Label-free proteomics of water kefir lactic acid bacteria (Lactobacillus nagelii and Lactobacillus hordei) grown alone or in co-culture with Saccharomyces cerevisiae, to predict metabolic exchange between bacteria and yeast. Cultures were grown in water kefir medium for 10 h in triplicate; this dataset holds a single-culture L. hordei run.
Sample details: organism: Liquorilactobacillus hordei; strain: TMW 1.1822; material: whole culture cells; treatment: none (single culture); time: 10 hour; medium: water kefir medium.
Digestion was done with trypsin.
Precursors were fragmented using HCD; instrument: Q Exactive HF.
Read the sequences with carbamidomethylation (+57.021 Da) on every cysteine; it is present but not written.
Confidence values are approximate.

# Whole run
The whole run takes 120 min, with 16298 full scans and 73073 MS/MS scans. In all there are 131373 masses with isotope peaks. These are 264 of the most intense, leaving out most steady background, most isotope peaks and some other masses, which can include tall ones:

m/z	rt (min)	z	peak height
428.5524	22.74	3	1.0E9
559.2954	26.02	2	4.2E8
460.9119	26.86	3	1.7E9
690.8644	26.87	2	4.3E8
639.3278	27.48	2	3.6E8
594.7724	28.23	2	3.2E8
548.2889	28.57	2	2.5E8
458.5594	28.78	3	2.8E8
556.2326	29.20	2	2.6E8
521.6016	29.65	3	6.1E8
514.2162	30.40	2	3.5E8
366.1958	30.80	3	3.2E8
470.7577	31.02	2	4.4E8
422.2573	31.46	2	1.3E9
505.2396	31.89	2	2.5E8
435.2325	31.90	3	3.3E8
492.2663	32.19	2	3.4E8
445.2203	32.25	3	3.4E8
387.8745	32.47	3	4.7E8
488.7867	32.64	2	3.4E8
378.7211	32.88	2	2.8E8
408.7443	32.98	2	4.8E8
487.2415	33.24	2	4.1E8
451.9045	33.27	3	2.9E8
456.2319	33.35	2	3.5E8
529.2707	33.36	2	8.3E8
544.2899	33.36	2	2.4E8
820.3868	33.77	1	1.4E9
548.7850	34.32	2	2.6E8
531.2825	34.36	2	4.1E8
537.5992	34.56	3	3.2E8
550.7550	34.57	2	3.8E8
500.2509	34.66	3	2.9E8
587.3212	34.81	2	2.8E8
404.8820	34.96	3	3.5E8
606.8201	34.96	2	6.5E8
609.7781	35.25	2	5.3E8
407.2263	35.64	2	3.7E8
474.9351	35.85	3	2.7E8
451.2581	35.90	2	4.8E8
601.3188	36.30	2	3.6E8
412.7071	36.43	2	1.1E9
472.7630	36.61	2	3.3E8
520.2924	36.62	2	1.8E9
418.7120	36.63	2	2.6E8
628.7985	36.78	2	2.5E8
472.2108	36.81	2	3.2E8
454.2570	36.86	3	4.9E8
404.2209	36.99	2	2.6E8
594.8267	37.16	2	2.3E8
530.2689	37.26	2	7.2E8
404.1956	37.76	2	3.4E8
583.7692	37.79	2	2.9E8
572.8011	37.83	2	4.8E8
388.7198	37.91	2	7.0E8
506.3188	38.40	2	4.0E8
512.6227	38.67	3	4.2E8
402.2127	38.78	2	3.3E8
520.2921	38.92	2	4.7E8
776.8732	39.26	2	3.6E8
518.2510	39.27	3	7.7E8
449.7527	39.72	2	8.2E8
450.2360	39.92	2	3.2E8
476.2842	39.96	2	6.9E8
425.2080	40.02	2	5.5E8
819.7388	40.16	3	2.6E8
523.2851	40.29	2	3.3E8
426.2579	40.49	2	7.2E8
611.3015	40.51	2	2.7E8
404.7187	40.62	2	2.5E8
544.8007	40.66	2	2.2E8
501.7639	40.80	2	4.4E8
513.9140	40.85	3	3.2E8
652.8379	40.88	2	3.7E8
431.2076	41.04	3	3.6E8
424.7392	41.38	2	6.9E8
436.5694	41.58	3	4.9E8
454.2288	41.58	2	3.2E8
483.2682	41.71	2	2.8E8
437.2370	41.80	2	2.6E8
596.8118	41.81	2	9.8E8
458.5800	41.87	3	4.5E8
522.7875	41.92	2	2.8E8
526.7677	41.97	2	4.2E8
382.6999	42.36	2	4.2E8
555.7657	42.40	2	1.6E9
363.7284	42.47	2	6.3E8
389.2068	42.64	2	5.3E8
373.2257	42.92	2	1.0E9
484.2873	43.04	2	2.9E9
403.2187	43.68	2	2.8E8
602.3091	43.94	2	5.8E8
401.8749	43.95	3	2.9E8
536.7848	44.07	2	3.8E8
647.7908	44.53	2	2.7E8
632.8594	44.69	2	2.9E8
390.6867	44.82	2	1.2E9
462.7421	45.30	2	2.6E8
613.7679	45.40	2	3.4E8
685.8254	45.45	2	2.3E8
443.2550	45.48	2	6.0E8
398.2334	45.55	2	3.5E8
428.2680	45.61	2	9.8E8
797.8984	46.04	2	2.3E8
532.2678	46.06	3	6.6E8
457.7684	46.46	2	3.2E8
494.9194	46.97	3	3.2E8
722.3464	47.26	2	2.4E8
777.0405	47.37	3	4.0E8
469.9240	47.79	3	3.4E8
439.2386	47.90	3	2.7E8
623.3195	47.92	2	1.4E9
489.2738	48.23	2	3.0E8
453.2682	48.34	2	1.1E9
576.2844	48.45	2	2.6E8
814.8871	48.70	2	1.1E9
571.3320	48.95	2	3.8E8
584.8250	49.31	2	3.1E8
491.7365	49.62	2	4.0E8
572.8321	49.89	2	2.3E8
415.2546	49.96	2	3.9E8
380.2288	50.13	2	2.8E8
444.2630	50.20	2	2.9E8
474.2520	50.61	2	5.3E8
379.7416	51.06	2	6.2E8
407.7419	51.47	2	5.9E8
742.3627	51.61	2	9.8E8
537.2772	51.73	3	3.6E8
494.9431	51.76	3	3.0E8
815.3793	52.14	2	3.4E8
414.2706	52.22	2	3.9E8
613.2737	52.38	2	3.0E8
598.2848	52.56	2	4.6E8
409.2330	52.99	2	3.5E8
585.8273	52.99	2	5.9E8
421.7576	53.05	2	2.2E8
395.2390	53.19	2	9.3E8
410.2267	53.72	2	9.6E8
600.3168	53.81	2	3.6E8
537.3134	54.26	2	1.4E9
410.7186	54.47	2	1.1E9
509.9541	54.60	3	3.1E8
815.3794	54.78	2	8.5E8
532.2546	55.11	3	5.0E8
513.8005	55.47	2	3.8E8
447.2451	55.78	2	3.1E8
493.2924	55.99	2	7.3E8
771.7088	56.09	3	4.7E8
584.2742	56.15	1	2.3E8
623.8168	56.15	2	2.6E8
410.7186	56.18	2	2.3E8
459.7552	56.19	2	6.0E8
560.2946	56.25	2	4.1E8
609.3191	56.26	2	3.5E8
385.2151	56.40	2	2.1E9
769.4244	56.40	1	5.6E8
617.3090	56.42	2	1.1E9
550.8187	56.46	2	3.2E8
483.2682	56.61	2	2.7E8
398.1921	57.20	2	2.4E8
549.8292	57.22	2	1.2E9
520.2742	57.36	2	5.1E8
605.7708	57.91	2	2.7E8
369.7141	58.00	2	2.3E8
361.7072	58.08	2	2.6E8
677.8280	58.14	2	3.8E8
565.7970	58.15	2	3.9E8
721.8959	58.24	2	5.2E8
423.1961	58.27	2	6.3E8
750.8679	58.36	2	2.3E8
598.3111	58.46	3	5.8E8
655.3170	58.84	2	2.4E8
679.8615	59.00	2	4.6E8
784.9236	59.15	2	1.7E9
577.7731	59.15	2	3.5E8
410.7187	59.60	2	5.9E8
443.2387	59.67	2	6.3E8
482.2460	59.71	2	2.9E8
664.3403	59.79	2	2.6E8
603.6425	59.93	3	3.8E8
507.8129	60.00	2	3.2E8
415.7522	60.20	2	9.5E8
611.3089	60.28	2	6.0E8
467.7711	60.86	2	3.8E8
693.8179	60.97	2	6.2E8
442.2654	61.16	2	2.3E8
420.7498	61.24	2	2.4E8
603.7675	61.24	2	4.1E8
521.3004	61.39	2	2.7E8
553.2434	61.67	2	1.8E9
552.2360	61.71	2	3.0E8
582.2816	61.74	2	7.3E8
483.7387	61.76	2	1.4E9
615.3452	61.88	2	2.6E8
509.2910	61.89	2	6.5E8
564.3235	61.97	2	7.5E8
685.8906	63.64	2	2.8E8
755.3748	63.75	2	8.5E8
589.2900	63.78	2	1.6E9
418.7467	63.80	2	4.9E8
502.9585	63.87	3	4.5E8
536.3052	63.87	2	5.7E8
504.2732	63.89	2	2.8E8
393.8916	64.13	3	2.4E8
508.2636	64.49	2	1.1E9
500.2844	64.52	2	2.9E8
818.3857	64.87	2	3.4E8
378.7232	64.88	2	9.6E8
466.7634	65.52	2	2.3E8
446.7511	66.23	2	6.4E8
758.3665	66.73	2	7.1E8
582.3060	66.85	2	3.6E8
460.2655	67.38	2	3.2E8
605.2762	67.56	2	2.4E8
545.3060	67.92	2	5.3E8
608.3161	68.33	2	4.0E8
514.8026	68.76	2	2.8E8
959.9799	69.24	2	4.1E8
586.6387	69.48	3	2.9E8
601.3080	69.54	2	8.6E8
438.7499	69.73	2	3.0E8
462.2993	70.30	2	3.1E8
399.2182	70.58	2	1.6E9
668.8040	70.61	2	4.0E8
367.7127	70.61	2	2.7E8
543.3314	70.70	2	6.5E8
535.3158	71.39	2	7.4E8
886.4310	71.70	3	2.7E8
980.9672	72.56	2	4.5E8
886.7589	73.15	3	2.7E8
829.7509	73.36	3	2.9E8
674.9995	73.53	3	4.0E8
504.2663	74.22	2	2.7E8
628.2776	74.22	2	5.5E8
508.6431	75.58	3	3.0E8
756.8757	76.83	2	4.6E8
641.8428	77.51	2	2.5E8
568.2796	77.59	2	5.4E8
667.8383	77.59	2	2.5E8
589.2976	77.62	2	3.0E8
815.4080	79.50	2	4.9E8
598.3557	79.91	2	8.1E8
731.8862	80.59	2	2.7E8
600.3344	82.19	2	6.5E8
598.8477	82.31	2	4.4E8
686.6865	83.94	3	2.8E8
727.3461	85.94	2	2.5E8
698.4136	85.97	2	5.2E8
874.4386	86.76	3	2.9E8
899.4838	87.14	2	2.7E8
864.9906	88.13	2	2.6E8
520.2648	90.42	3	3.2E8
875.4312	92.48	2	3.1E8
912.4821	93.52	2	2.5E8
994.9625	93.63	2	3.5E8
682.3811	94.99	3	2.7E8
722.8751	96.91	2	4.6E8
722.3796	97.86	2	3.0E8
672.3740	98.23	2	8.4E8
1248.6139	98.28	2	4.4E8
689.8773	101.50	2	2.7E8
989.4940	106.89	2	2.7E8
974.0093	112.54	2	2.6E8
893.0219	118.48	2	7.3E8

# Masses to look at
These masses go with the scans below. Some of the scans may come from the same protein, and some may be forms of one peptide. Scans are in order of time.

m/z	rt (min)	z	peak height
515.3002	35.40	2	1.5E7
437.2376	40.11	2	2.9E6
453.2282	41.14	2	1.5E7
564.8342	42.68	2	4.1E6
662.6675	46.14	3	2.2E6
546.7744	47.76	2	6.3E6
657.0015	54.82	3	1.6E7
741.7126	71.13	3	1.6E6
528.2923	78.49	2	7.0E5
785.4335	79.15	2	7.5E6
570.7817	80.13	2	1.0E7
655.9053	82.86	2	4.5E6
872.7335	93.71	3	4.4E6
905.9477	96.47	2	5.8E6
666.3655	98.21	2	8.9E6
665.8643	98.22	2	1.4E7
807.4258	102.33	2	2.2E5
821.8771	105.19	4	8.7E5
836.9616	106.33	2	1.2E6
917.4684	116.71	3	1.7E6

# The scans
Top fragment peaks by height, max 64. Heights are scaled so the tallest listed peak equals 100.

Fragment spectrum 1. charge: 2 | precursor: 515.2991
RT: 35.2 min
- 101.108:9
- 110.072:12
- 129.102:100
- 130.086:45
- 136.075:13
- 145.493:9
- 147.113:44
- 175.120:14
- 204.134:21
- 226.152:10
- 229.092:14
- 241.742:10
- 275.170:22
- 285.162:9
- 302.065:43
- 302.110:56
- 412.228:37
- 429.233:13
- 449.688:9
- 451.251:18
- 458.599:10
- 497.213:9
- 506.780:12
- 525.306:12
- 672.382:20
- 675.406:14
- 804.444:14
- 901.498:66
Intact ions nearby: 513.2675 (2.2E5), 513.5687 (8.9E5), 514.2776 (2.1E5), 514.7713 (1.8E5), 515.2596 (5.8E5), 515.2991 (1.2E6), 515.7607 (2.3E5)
Call: KPEGISSALK 99%
From: Alanine--tRNA ligase (alaS, A0A3Q8CX99, Liquorilactobacillus hordei)
Fragment ions: a1 = 101.108 | y1-H2O = 129.102 | y1-NH3 = 130.086 | y1 = 147.113 | b2 = 226.152 | y9^2 = 451.251 | prec-NH3^2 = 506.780 | b5 = 525.306 | y7 = 675.406 | y8 = 804.444 | y9 = 901.498

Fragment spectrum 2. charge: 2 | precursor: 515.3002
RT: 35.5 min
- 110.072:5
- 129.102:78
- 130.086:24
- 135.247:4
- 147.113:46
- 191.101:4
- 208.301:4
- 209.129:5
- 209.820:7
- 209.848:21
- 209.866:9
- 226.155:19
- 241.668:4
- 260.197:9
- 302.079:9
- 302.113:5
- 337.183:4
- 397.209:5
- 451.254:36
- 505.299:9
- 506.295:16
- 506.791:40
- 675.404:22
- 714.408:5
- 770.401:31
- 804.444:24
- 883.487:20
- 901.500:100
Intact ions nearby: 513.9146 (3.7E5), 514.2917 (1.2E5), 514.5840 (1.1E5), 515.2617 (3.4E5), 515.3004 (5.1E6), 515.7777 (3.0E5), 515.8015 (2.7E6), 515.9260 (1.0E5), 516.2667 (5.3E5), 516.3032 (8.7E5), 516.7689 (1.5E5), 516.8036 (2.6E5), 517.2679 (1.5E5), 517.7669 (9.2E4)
Same precursor as scan 1 and at about the same time. Recurring here: that scan's b2, y1, y7, y8, y9 and y9^2.
Call: KPEGISSALK 99%
From: Alanine--tRNA ligase (alaS, A0A3Q8CX99, Liquorilactobacillus hordei)
Fragment ions: y1-H2O = 129.102 | y1-NH3 = 130.086 | y1 = 147.113 | b2-NH3 = 209.129 | b2 = 226.155 | y2 = 260.197 | b3-H2O = 337.183 | internal PEGI = 397.209 | y9^2 = 451.254 | y5 = 505.299 | prec-H2O^2 = 506.295 | prec-NH3^2 = 506.791 | y7 = 675.404 | b8 = 770.401 | y8 = 804.444 | b9 = 883.487 | y9 = 901.500

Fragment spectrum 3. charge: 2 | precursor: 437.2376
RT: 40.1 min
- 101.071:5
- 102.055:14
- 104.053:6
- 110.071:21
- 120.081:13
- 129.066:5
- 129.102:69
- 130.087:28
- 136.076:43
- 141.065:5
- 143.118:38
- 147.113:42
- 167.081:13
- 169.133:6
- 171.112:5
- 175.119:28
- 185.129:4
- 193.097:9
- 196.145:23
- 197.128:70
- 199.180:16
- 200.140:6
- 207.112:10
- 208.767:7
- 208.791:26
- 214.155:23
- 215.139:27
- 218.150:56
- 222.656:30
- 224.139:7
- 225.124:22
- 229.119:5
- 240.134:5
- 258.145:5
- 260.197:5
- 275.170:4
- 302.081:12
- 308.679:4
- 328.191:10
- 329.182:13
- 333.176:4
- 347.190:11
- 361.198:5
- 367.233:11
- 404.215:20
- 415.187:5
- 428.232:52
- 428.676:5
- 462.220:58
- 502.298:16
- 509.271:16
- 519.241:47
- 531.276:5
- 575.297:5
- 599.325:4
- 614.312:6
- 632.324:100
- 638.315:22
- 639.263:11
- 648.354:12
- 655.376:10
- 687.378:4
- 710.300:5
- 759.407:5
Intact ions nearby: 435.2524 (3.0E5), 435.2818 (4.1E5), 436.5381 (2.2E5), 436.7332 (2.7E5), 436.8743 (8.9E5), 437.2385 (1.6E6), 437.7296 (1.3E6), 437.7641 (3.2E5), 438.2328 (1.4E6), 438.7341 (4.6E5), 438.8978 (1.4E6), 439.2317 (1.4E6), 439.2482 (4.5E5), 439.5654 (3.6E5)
Call: QLGIDEAK 99%
From: Ferrichrome ABC transporter permease (BSQ49_09325, A0A3Q8CXZ7, Liquorilactobacillus hordei)
Fragment ions: a1 = 101.071 | Imm-E = 102.055 | y1-H2O = 129.102 | y1-NH3 = 130.087 | y1 = 147.113 | y2-H2O = 200.140 | a2 = 214.155 | y2 = 218.150 | b2-H2O = 224.139 | b2-NH3 = 225.124 | y3-H2O = 329.182 | y3 = 347.190 | prec-H2O^2 = 428.232 | y4 = 462.220 | b5-H2O = 509.271 | y5 = 575.297 | y6-H2O = 614.312 | y6 = 632.324 | b6-H2O = 638.315

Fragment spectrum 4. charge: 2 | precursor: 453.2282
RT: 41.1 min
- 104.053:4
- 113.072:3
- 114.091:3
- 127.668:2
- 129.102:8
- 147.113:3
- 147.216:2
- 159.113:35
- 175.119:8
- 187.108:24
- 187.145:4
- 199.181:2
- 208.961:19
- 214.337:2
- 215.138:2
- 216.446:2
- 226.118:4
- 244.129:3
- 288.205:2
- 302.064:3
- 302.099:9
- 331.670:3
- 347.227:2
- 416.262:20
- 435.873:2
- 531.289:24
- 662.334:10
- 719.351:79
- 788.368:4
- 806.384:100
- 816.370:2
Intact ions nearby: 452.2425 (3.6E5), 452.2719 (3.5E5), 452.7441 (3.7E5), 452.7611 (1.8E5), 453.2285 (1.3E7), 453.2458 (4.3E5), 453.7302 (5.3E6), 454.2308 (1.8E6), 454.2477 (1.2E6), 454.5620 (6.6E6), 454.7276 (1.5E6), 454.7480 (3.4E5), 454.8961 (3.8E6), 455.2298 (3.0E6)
Call: VSGMDQLR 99%
From: Alanine--tRNA ligase (alaS, A0A3Q8CX99, Liquorilactobacillus hordei)
Fragment ions: Imm-M = 104.053 | a2 = 159.113 | y1 = 175.119 | b2 = 187.108 | b3-H2O = 226.118 | b3 = 244.129 | y2 = 288.205 | y5^2 = 331.670 | y3 = 416.262 | y4 = 531.289 | y5 = 662.334 | y6 = 719.351 | y7-H2O = 788.368 | y7 = 806.384

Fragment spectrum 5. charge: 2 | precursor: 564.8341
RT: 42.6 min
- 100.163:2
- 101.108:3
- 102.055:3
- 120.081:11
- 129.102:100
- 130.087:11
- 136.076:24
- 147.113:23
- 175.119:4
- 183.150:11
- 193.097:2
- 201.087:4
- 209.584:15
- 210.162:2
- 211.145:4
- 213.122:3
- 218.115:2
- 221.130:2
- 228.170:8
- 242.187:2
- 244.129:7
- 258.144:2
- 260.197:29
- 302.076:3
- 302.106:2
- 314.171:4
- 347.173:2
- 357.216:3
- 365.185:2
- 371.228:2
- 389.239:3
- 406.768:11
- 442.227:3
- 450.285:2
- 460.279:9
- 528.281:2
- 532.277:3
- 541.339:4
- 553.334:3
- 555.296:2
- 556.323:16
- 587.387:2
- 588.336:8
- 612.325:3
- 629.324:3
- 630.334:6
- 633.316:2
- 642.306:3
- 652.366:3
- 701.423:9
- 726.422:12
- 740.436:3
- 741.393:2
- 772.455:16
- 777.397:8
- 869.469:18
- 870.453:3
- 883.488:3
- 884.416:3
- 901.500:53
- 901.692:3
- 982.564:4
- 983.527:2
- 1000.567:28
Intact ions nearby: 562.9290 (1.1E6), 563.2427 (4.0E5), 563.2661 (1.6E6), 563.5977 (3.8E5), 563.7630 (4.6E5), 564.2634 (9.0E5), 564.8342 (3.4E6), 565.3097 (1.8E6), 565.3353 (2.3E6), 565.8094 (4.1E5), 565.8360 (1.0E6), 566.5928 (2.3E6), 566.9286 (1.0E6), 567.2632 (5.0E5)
Call: KVEALQAEIK 99%
From: Alanine--tRNA ligase (alaS, A0A3Q8CX99, Liquorilactobacillus hordei)
Fragment ions: a1 = 101.108 | Imm-E = 102.055 | y1-H2O = 129.102 | y1-NH3 = 130.087 | y1 = 147.113 | internal EA = 201.087 | b2-H2O = 210.162 | b2-NH3 = 211.145 | b2 = 228.170 | y2-H2O = 242.187 | y2 = 260.197 | internal EAL = 314.171 | b3 = 357.216 | y3-H2O = 371.228 | y3 = 389.239 | internal EALQ = 442.227 | y4 = 460.279 | b5 = 541.339 | prec-NH3^2 = 556.323 | y5 = 588.336 | b6-NH3 = 652.366 | y6 = 701.423 | b7 = 740.436 | y7 = 772.455 | b8 = 869.469 | y8-H2O = 883.488 | y8 = 901.500 | b9 = 982.564 | y9-NH3 = 983.527 | y9 = 1000.567

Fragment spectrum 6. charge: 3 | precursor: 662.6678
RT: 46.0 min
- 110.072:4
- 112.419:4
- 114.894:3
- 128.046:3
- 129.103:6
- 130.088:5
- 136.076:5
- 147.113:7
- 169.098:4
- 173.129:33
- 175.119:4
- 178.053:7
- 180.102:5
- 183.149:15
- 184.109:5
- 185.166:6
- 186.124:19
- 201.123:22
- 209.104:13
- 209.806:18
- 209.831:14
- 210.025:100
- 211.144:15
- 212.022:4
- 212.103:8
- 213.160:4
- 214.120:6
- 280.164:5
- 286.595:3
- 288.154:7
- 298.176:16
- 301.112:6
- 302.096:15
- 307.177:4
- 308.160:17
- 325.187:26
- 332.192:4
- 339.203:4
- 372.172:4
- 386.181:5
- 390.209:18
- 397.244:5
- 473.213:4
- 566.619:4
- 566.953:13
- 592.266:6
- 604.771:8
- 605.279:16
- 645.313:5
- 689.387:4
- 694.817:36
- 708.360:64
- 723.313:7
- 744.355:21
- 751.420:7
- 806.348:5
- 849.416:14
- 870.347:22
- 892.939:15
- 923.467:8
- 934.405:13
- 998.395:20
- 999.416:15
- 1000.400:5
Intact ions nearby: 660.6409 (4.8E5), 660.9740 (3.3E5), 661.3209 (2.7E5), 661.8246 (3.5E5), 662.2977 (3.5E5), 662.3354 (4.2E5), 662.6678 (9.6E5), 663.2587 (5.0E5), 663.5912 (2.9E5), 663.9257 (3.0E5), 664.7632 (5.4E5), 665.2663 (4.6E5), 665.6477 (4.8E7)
Call: SISPLVGGGGGGRPDM(ox)AQAGGK selected as M+1 90%
From: Alanine--tRNA ligase (alaS, A0A3Q8CX99, Liquorilactobacillus hordei)
Fragment ions: y1-H2O = 129.103 | y1-NH3 = 130.088 | y1 = 147.113 | a2 = 173.129 | y2-H2O = 186.124 | b2 = 201.123 | internal VGG = 214.120 | internal ISP-H2O = 280.164 | b3 = 288.154 | internal ISP = 298.176 | y4 = 332.192 | internal SPLV = 397.244 | y19^3 = 566.619 | y19^3 M+1 = 566.953 | y16^2 = 694.817 | y17^2 = 744.355 | y19^2 = 849.416 | y20^2 = 892.939

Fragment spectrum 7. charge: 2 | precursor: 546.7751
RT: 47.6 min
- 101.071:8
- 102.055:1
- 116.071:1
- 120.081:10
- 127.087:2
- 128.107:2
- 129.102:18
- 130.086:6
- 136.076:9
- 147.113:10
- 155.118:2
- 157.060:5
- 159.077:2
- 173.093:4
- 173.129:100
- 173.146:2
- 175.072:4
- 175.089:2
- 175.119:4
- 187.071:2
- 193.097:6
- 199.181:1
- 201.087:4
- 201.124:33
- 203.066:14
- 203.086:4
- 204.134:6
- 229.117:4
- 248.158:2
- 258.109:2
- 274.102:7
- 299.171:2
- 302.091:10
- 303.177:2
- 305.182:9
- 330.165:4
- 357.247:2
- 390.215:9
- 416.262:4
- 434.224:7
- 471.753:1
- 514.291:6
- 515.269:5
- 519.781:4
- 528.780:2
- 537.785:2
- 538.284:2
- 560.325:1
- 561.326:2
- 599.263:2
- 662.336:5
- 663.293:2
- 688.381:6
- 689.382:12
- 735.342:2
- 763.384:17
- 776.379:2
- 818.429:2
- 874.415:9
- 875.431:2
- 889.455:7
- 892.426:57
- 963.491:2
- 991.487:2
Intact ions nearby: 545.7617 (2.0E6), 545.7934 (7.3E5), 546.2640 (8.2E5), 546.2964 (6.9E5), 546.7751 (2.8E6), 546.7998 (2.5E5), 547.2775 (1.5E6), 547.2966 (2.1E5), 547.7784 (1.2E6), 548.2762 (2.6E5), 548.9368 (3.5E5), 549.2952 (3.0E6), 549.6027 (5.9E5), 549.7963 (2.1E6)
Call: TVETDLESAK 99%
From: Alanine--tRNA ligase (alaS, A0A3Q8CX99, Liquorilactobacillus hordei)
Fragment ions: Imm-E = 102.055 | y1-H2O = 129.102 | y1-NH3 = 130.086 | y1 = 147.113 | internal SA = 159.077 | a2 = 173.129 | b2 = 201.124 | internal VE = 229.117 | y3 = 305.182 | b3 = 330.165 | y4 = 434.224 | y6 = 662.336 | y7 = 763.384 | y8-H2O = 874.415 | y8 = 892.426 | y9 = 991.487

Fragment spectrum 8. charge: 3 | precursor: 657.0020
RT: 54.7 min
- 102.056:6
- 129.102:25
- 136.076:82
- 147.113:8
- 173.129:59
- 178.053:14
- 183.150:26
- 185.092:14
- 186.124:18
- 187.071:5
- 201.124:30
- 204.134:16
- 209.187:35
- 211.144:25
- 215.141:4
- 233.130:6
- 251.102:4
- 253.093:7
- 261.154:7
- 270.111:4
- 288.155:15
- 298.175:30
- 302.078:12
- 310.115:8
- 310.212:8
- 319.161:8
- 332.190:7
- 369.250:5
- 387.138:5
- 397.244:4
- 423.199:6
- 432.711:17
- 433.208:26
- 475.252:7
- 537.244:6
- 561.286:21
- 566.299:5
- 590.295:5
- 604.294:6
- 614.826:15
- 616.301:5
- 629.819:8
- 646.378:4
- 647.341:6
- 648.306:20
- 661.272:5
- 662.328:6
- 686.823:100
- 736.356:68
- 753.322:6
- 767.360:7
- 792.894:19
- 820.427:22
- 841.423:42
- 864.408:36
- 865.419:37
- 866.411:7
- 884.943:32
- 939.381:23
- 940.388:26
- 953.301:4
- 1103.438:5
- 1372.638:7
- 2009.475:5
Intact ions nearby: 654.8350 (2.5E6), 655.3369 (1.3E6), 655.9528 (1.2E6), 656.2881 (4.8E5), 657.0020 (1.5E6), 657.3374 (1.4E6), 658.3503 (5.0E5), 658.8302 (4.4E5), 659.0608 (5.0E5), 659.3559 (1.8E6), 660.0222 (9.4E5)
Call: SISPLVGGGGGGRPDMAQAGGK 90%
From: Alanine--tRNA ligase (alaS, A0A3Q8CX99, Liquorilactobacillus hordei)
Fragment ions: y1-H2O = 129.102 | y1 = 147.113 | a2 = 173.129 | y2-H2O = 186.124 | b2 = 201.124 | y2 = 204.134 | y3 = 261.154 | b3 = 288.155 | internal ISP = 298.175 | internal PLV = 310.212 | y4 = 332.190 | internal SPLV = 397.244 | y19^3 = 561.286 | y20^3 = 590.295 | y7 = 662.328 | y16^2 = 686.823 | y17^2 = 736.356 | y18^2 = 792.894 | y19^2 = 841.423 | y20^2 = 884.943 | y16 = 1372.638

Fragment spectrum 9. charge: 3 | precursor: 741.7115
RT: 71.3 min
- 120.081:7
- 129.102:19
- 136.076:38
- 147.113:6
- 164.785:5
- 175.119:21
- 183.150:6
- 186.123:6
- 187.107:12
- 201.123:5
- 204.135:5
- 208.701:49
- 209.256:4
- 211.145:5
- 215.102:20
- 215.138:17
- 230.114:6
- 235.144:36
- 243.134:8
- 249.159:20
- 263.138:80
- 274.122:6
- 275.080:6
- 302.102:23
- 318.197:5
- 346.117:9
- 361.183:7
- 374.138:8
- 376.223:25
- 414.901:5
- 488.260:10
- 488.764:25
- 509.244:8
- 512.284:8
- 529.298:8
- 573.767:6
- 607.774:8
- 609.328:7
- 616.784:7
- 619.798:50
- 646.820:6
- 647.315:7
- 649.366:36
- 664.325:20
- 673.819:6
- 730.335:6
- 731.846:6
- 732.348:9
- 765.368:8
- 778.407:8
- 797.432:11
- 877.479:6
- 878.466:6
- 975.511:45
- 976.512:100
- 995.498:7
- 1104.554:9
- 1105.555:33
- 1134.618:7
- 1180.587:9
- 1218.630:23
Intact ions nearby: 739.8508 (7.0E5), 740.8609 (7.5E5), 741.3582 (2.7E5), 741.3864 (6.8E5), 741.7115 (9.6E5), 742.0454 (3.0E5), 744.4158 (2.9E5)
Call: DVLGEHTHQAGSLVEPTYLR selected as M+1 90%
From: Alanine--tRNA ligase (alaS, A0A3Q8CX99, Liquorilactobacillus hordei)
Fragment ions: Imm-Y = 136.076 | y1 = 175.119 | a2 = 187.107 | b2 = 215.102 | b9^2 = 509.244 | b12-H2O^2 = 607.774 | b12^2 = 616.784 | y5 = 649.366 | b13-H2O^2 = 664.325 | y6 = 778.407 | y7 = 877.479 | y18-H2O^2 = 995.498 | y10 = 1134.618

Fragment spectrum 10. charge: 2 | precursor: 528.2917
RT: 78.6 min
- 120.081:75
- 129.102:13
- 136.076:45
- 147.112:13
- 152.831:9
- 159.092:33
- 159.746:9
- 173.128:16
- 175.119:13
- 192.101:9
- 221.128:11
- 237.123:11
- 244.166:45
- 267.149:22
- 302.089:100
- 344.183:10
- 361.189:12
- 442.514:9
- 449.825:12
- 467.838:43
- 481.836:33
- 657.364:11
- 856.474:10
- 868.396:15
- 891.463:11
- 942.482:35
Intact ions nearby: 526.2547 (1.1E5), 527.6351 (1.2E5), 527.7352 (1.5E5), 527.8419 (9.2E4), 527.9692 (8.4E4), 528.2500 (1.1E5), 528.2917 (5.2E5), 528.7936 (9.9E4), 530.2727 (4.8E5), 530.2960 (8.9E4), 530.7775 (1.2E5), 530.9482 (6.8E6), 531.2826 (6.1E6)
Call: no peptide assigned

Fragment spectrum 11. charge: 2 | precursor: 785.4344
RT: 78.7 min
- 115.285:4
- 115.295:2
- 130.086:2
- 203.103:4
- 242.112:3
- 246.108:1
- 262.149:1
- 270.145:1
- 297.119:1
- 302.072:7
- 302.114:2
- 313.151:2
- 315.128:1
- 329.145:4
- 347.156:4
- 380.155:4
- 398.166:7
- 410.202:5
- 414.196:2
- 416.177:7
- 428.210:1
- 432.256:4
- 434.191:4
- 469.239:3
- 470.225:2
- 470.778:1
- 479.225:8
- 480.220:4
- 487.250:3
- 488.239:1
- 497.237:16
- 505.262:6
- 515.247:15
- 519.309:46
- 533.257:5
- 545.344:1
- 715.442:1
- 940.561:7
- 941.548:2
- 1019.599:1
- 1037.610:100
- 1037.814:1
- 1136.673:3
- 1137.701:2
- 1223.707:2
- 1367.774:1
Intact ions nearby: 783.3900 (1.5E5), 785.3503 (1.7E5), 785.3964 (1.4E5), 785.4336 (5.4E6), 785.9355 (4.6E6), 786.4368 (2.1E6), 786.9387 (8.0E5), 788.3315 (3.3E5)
Call: no confident match

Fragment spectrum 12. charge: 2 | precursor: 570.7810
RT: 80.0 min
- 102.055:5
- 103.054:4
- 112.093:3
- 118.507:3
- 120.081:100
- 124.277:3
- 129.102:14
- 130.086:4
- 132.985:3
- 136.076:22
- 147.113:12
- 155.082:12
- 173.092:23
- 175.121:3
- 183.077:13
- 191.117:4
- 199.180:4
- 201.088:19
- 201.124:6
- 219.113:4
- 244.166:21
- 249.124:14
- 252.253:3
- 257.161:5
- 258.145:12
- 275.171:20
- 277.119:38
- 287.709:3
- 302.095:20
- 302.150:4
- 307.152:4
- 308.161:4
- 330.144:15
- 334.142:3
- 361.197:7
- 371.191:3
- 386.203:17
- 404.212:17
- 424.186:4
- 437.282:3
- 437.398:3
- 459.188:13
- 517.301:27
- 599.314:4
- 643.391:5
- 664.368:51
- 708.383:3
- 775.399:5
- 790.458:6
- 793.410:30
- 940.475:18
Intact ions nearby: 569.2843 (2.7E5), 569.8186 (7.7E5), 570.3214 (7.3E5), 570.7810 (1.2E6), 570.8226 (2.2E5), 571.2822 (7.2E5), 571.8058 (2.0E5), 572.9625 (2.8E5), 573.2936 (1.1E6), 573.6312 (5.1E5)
Call: EAFEFLEQK 99%
From: Alanine--tRNA ligase (alaS, A0A3Q8CX99, Liquorilactobacillus hordei)
Fragment ions: a1 = 102.055 | Imm-F = 120.081 | y1-H2O = 129.102 | y1-NH3 = 130.086 | y1 = 147.113 | a2 = 173.092 | b2-H2O = 183.077 | internal AF-CO = 191.117 | b2 = 201.088 | internal AF = 219.113 | internal FE-CO = 249.124 | y2-H2O = 257.161 | y2-NH3 = 258.145 | y2 = 275.171 | internal FE = 277.119 | b3-H2O = 330.144 | internal LEQ = 371.191 | y3-H2O = 386.203 | y3 = 404.212 | internal FEF = 424.186 | b4-H2O = 459.188 | y4 = 517.301 | y5 = 664.368 | y6-H2O = 775.399 | y6 = 793.410 | y7 = 940.475

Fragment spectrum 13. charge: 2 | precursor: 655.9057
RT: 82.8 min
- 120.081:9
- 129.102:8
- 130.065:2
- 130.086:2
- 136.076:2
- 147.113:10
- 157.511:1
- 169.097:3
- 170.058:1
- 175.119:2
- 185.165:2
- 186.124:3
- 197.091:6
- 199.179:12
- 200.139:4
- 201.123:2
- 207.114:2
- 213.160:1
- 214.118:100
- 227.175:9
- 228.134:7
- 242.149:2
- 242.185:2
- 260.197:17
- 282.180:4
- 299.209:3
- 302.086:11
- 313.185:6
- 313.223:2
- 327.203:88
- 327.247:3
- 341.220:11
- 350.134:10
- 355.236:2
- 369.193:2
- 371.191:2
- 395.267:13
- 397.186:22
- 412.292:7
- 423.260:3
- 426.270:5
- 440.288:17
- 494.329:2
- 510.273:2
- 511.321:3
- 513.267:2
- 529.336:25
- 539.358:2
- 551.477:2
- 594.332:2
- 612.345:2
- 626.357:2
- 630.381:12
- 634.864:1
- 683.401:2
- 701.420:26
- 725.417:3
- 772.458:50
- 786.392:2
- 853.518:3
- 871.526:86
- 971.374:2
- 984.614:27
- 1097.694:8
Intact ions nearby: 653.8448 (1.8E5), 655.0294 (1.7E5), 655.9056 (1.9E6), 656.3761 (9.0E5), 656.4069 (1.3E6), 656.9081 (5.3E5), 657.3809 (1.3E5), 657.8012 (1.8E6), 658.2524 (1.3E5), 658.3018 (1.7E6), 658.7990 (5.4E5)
Call: VNLIVAATPTAIK 99%
From: Alanine--tRNA ligase (alaS, A0A3Q8CX99, Liquorilactobacillus hordei)
Fragment ions: y1-H2O = 129.102 | y1-NH3 = 130.086 | y1 = 147.113 | internal IV-CO = 185.165 | a2 = 186.124 | b2-NH3 = 197.091 | internal LI-CO = 199.179 | internal NL-CO = 200.139 | internal IV = 213.160 | b2 = 214.118 | internal LI = 227.175 | internal NL = 228.134 | internal VAA = 242.149 | y2-H2O = 242.185 | y2 = 260.197 | a3 = 299.209 | y3-H2O = 313.223 | b3 = 327.203 | internal NLI = 341.220 | internal IVAA = 355.236 | internal ATPT = 371.191 | a4 = 412.292 | b4-NH3 = 423.260 | b4 = 440.288 | y5-H2O = 511.321 | y5 = 529.336 | b5 = 539.358 | y6 = 630.381 | y7 = 701.420 | y8 = 772.458 | y9-H2O = 853.518 | y9 = 871.526 | y10 = 984.614 | y11 = 1097.694

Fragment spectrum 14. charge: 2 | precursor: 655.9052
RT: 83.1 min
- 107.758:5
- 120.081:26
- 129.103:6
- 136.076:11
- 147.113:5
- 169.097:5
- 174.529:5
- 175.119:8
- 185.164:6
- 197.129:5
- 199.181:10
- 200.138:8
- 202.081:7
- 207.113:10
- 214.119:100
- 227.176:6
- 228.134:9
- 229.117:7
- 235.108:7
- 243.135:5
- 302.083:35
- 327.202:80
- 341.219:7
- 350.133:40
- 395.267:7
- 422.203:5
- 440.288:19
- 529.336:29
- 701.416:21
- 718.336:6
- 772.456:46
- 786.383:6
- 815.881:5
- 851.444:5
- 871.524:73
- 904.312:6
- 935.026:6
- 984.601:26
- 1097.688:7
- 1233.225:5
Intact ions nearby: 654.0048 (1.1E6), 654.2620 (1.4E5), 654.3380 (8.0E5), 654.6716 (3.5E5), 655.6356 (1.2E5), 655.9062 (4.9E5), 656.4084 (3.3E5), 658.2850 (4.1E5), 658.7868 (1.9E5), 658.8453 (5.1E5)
The same precursor as scan 13 and at about the same time. The peaks in common include scan 13's b4, y1, y5, y7, y8, y9, y10 and y11.
Call: VNLIVAATPTAIK 99%
From: Alanine--tRNA ligase (alaS, A0A3Q8CX99, Liquorilactobacillus hordei)
Fragment ions: y1-H2O = 129.103 | y1 = 147.113 | internal LI-CO = 199.181 | internal NL-CO = 200.138 | b2 = 214.119 | internal LI = 227.176 | internal NL = 228.134 | b3 = 327.202 | internal NLI = 341.219 | b4 = 440.288 | y5 = 529.336 | y7 = 701.416 | y8 = 772.456 | y9 = 871.524 | y10 = 984.601 | y11 = 1097.688

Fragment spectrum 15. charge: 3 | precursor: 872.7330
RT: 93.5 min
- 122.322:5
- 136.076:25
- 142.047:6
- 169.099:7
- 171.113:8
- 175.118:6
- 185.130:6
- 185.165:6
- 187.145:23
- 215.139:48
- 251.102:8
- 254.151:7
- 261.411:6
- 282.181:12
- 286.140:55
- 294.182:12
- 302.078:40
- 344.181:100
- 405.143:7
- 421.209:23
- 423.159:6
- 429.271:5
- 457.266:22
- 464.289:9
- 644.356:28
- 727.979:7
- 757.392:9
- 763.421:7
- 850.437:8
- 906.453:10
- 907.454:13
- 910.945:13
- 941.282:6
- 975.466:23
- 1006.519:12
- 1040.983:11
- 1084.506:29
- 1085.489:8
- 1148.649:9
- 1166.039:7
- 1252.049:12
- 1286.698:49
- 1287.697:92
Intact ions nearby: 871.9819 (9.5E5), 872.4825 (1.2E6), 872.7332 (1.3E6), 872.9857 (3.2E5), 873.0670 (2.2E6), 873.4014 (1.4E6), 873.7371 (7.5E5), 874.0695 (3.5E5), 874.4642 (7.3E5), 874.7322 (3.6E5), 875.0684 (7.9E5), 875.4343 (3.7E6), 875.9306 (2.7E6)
Call: IGDYSMEFCGGNHAVNTGELGLFK 99%
From: Alanine--tRNA ligase (alaS, A0A3Q8CX99, Liquorilactobacillus hordei)
Fragment ions: Imm-Y = 136.076 | b2 = 171.113 | b3 = 286.140 | y2 = 294.182 | y4 = 464.289 | y15^2 = 757.392 | y17^2 = 910.945 | y18^2 = 975.466 | y19^2 = 1040.983 | y20^2 = 1084.506 | y11 = 1148.649 | y21^2 = 1166.039 | y23^2 = 1252.049
Probable second peptide in the scan: TLEIPAIVGSGDATSAIK/2 at m/z 871.98, with b2 = 215.139 | b3 = 344.181 | b4 = 457.266 | y10 = 906.453 | y14 = 1286.698

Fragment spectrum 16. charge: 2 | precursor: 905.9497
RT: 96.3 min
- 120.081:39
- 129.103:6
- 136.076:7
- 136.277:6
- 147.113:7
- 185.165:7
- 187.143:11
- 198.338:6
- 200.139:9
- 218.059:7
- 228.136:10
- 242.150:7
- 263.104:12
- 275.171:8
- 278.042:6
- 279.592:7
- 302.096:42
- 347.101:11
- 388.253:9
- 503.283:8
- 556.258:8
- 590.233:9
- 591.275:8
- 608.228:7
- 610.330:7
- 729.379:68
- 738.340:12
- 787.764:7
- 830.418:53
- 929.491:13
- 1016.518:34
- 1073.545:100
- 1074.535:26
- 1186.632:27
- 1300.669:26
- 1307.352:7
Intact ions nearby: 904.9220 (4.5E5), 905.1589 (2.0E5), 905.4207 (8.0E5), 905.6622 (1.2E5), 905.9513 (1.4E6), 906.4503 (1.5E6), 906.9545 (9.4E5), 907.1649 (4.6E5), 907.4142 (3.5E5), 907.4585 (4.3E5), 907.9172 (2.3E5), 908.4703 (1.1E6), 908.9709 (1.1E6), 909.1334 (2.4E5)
Call: FDFTNLGSVTPEDLQK 99%
From: Alanine--tRNA ligase (alaS, A0A3Q8CX99, Liquorilactobacillus hordei)
Fragment ions: Imm-F = 120.081 | y1-H2O = 129.103 | y1 = 147.113 | internal NL-CO = 200.139 | internal NL = 228.136 | internal LQ = 242.150 | b2 = 263.104 | y2 = 275.171 | y3 = 388.253 | y4 = 503.283 | b5-NH3 = 608.228 | y6 = 729.379 | b6 = 738.340 | y7 = 830.418 | y8 = 929.491 | y9 = 1016.518 | y10 = 1073.545 | y11 = 1186.632 | y12 = 1300.669

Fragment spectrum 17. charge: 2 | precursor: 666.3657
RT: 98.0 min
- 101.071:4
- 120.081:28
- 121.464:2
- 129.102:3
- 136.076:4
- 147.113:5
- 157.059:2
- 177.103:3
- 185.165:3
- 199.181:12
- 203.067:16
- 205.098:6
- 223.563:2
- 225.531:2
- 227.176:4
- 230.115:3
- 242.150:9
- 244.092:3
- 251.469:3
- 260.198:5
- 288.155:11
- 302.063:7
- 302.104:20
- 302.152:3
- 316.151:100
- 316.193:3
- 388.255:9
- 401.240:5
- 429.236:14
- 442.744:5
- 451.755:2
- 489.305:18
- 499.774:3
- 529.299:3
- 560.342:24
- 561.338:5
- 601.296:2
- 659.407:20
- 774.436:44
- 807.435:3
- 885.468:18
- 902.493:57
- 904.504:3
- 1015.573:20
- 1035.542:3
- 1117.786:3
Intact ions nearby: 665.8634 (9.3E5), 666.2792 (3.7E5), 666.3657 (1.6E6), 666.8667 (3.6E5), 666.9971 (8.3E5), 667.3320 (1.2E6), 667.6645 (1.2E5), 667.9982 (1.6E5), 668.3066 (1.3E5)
Call: SDLLQDVATQLK selected as M+1 99%
From: Alanine--tRNA ligase (alaS, A0A3Q8CX99, Liquorilactobacillus hordei)
Fragment ions: Imm-Q = 101.071 | y1-H2O = 129.102 | y1 = 147.113 | internal LL-CO = 199.181 | b2 = 203.067 | internal LL = 227.176 | internal TQ = 230.115 | internal LQ = 242.150 | internal QD = 244.092 | y2 = 260.198 | a3 = 288.155 | b3 = 316.151 | y3 = 388.255 | a4 = 401.240 | b4 = 429.236 | y8-H2O^2 = 442.744 | y8^2 = 451.755 | y4 = 489.305 | y9-NH3^2 = 499.774 | y5 = 560.342 | y6 = 659.407 | y7 = 774.436 | y8-NH3 = 885.468 | y8 = 902.493 | y9 = 1015.573

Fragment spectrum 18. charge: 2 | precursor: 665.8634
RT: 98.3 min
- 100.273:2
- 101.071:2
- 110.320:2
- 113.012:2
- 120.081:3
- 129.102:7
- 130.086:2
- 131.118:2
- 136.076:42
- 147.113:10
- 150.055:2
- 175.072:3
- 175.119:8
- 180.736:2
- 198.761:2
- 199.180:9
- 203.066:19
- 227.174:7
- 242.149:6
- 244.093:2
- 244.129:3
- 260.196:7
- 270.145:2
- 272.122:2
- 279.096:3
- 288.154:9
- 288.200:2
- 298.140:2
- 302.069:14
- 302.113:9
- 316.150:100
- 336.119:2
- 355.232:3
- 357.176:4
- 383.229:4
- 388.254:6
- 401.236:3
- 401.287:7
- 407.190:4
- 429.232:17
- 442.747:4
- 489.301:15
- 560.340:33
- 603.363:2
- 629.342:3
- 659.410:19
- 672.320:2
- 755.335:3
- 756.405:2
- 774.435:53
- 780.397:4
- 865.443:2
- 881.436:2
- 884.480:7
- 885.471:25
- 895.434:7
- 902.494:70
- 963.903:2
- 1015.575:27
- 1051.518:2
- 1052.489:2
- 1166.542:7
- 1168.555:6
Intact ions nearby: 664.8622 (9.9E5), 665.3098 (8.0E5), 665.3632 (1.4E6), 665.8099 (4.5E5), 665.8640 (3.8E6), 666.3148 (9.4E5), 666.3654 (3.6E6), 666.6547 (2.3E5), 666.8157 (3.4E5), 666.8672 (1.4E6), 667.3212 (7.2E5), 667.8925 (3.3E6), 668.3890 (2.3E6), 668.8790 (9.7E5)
Call: SDLLQDVATQLK 99%
From: Alanine--tRNA ligase (alaS, A0A3Q8CX99, Liquorilactobacillus hordei)
Fragment ions: Imm-Q = 101.071 | y1-H2O = 129.102 | y1-NH3 = 130.086 | y1 = 147.113 | a2 = 175.072 | internal LL-CO = 199.180 | b2 = 203.066 | internal LL = 227.174 | internal LQ = 242.149 | internal QD = 244.093 | y2 = 260.196 | a3 = 288.154 | b3-H2O = 298.140 | b3 = 316.150 | internal LLQ = 355.232 | internal LQD = 357.176 | y3 = 388.254 | a4 = 401.236 | b4 = 429.232 | y8-H2O^2 = 442.747 | y4 = 489.301 | y5 = 560.340 | y6 = 659.410 | b6 = 672.320 | y7 = 774.435 | y8-H2O = 884.480 | y8-NH3 = 885.471 | y8 = 902.494 | y9 = 1015.575

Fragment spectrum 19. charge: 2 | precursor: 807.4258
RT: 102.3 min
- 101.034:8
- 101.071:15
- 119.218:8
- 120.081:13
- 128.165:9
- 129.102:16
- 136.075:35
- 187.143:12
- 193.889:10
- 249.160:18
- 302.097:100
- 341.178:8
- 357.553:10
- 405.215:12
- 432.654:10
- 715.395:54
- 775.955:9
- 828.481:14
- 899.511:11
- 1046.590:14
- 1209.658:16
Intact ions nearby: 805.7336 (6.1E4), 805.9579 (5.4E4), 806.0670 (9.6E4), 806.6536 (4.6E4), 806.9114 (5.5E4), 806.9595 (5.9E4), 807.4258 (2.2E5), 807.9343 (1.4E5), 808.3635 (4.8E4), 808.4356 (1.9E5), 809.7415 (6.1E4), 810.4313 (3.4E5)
Call: YLQYFALPELQTK 90%
From: Ferrichrome ABC transporter permease (BSQ49_09325, A0A3Q8CXZ7, Liquorilactobacillus hordei)
Fragment ions: Imm-Q = 101.071 | Imm-F = 120.081 | y1-H2O = 129.102 | Imm-Y = 136.075 | a2 = 249.160 | b3 = 405.215 | y6 = 715.395 | y7 = 828.481 | y8 = 899.511 | y9 = 1046.590 | y10 = 1209.658

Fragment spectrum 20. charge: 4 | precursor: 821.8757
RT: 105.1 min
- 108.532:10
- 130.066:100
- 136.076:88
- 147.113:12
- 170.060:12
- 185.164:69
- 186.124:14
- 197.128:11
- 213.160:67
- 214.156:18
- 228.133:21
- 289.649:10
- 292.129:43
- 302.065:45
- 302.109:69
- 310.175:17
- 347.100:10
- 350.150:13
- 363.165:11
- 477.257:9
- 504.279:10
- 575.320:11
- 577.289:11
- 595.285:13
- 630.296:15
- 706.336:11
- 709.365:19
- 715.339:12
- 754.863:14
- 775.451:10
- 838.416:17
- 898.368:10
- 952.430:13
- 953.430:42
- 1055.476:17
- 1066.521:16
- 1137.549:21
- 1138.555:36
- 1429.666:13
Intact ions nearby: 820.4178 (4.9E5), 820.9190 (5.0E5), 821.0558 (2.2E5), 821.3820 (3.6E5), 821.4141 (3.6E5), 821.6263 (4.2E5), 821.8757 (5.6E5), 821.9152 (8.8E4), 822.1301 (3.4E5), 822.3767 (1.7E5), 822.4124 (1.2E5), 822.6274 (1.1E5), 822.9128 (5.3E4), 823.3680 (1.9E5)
Call: no confident match

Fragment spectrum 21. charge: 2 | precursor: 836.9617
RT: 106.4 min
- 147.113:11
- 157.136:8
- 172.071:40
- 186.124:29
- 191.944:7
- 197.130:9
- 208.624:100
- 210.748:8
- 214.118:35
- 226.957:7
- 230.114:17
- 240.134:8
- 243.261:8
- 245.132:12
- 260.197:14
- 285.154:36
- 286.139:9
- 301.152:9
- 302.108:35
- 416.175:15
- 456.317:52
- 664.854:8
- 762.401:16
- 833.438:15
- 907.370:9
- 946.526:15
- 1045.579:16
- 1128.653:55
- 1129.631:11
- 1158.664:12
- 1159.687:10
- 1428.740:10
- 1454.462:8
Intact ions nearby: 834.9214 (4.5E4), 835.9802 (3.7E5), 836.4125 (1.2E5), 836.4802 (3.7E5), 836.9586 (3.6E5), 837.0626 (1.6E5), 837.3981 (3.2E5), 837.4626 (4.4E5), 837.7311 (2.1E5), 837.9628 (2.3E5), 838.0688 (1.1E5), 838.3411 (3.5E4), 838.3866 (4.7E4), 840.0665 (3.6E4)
Call: NVSDVLVLATATVENK 99%
From: Alanine--tRNA ligase (alaS, A0A3Q8CX99, Liquorilactobacillus hordei)
Fragment ions: y1 = 147.113 | a2 = 186.124 | b2 = 214.118 | b3 = 301.152 | b4 = 416.175 | y7 = 762.401 | y8 = 833.438 | y9 = 946.526 | y10 = 1045.579 | y11 = 1158.664

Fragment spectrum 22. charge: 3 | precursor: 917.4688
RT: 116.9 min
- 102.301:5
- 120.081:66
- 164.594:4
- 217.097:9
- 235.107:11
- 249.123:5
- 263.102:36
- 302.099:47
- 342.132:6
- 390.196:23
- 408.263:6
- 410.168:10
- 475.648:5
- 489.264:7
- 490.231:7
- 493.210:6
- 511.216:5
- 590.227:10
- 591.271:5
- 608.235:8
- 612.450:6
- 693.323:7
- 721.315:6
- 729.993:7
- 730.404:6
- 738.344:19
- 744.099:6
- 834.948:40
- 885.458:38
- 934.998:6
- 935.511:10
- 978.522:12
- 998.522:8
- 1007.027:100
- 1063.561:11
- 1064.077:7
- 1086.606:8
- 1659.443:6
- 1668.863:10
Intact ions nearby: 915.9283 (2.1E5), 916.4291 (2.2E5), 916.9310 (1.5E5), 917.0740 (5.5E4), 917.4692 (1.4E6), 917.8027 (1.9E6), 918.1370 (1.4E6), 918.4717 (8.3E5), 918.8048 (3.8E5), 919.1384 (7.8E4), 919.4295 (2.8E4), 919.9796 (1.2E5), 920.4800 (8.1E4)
Relative to scan 16, this peptide measures about 939.50 Da heavier. Shared peaks include that scan's b2 and b6. Shifted by that mass: that scan's y1 to 1086.606 (y9 here), y6 to 1668.863 (y14 here).
Call: FDFTNLGSVTPEDLQKVEQIVNEK 99%
From: Alanine--tRNA ligase (alaS, A0A3Q8CX99, Liquorilactobacillus hordei)
Fragment ions: Imm-F = 120.081 | a2 = 235.107 | internal FT = 249.123 | b2 = 263.102 | y3 = 390.196 | b3 = 410.168 | y4 = 489.264 | b4-H2O = 493.210 | b4 = 511.216 | b5-NH3 = 608.235 | b6-NH3 = 721.315 | y6 = 730.404 | b6 = 738.344 | y14^2 = 834.948 | y15^2 = 885.458 | y16^2 = 934.998 | y17^2 = 978.522 | y18-NH3^2 = 998.522 | y18^2 = 1007.027 | y19^2 = 1063.561 | y9 = 1086.606 | y14 = 1668.863

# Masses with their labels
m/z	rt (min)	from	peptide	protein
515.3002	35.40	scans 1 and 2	KPEGISSALK	alaS
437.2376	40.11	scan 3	QLGIDEAK	Ferrichrome ABC transporter permease (A0A3Q8CXZ7)
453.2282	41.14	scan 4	VSGMDQLR	alaS
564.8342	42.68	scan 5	KVEALQAEIK	alaS
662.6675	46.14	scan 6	SISPLVGGGGGGRPDM(ox)AQAGGK selected as M+1	alaS
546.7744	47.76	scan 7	TVETDLESAK	alaS
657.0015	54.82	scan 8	SISPLVGGGGGGRPDMAQAGGK	alaS
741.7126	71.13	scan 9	DVLGEHTHQAGSLVEPTYLR selected as M+1	alaS
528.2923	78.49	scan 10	unknown	-
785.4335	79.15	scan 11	unknown	-
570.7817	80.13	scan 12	EAFEFLEQK	alaS
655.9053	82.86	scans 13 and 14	VNLIVAATPTAIK	alaS
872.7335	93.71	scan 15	IGDYSMEFCGGNHAVNTGELGLFK	alaS
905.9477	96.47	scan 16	FDFTNLGSVTPEDLQK	alaS
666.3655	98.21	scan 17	SDLLQDVATQLK selected as M+1	alaS
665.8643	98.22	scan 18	SDLLQDVATQLK	alaS
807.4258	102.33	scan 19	YLQYFALPELQTK	Ferrichrome ABC transporter permease (A0A3Q8CXZ7)
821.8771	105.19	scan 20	unknown	-
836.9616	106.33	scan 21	NVSDVLVLATATVENK	alaS
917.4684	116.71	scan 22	FDFTNLGSVTPEDLQKVEQIVNEK	alaS

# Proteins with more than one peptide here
- Scans 1, 2, 4, 5, 6, 7, 8, 9, 12, 13, 14, 15, 16, 17, 18, 21 and 22: 13 peptides of Alanine--tRNA ligase (alaS, A0A3Q8CX99, Liquorilactobacillus hordei). These scans cover residues 580-623, 632-641, 662-685, 706-726, 736-745, 785-792, 802-830 and 841-872 of its 880 residues.
- Scans 3 and 19: 2 peptides of Ferrichrome ABC transporter permease (BSQ49_09325, A0A3Q8CXZ7, Liquorilactobacillus hordei). These scans cover residues 187-207 of its 305 residues.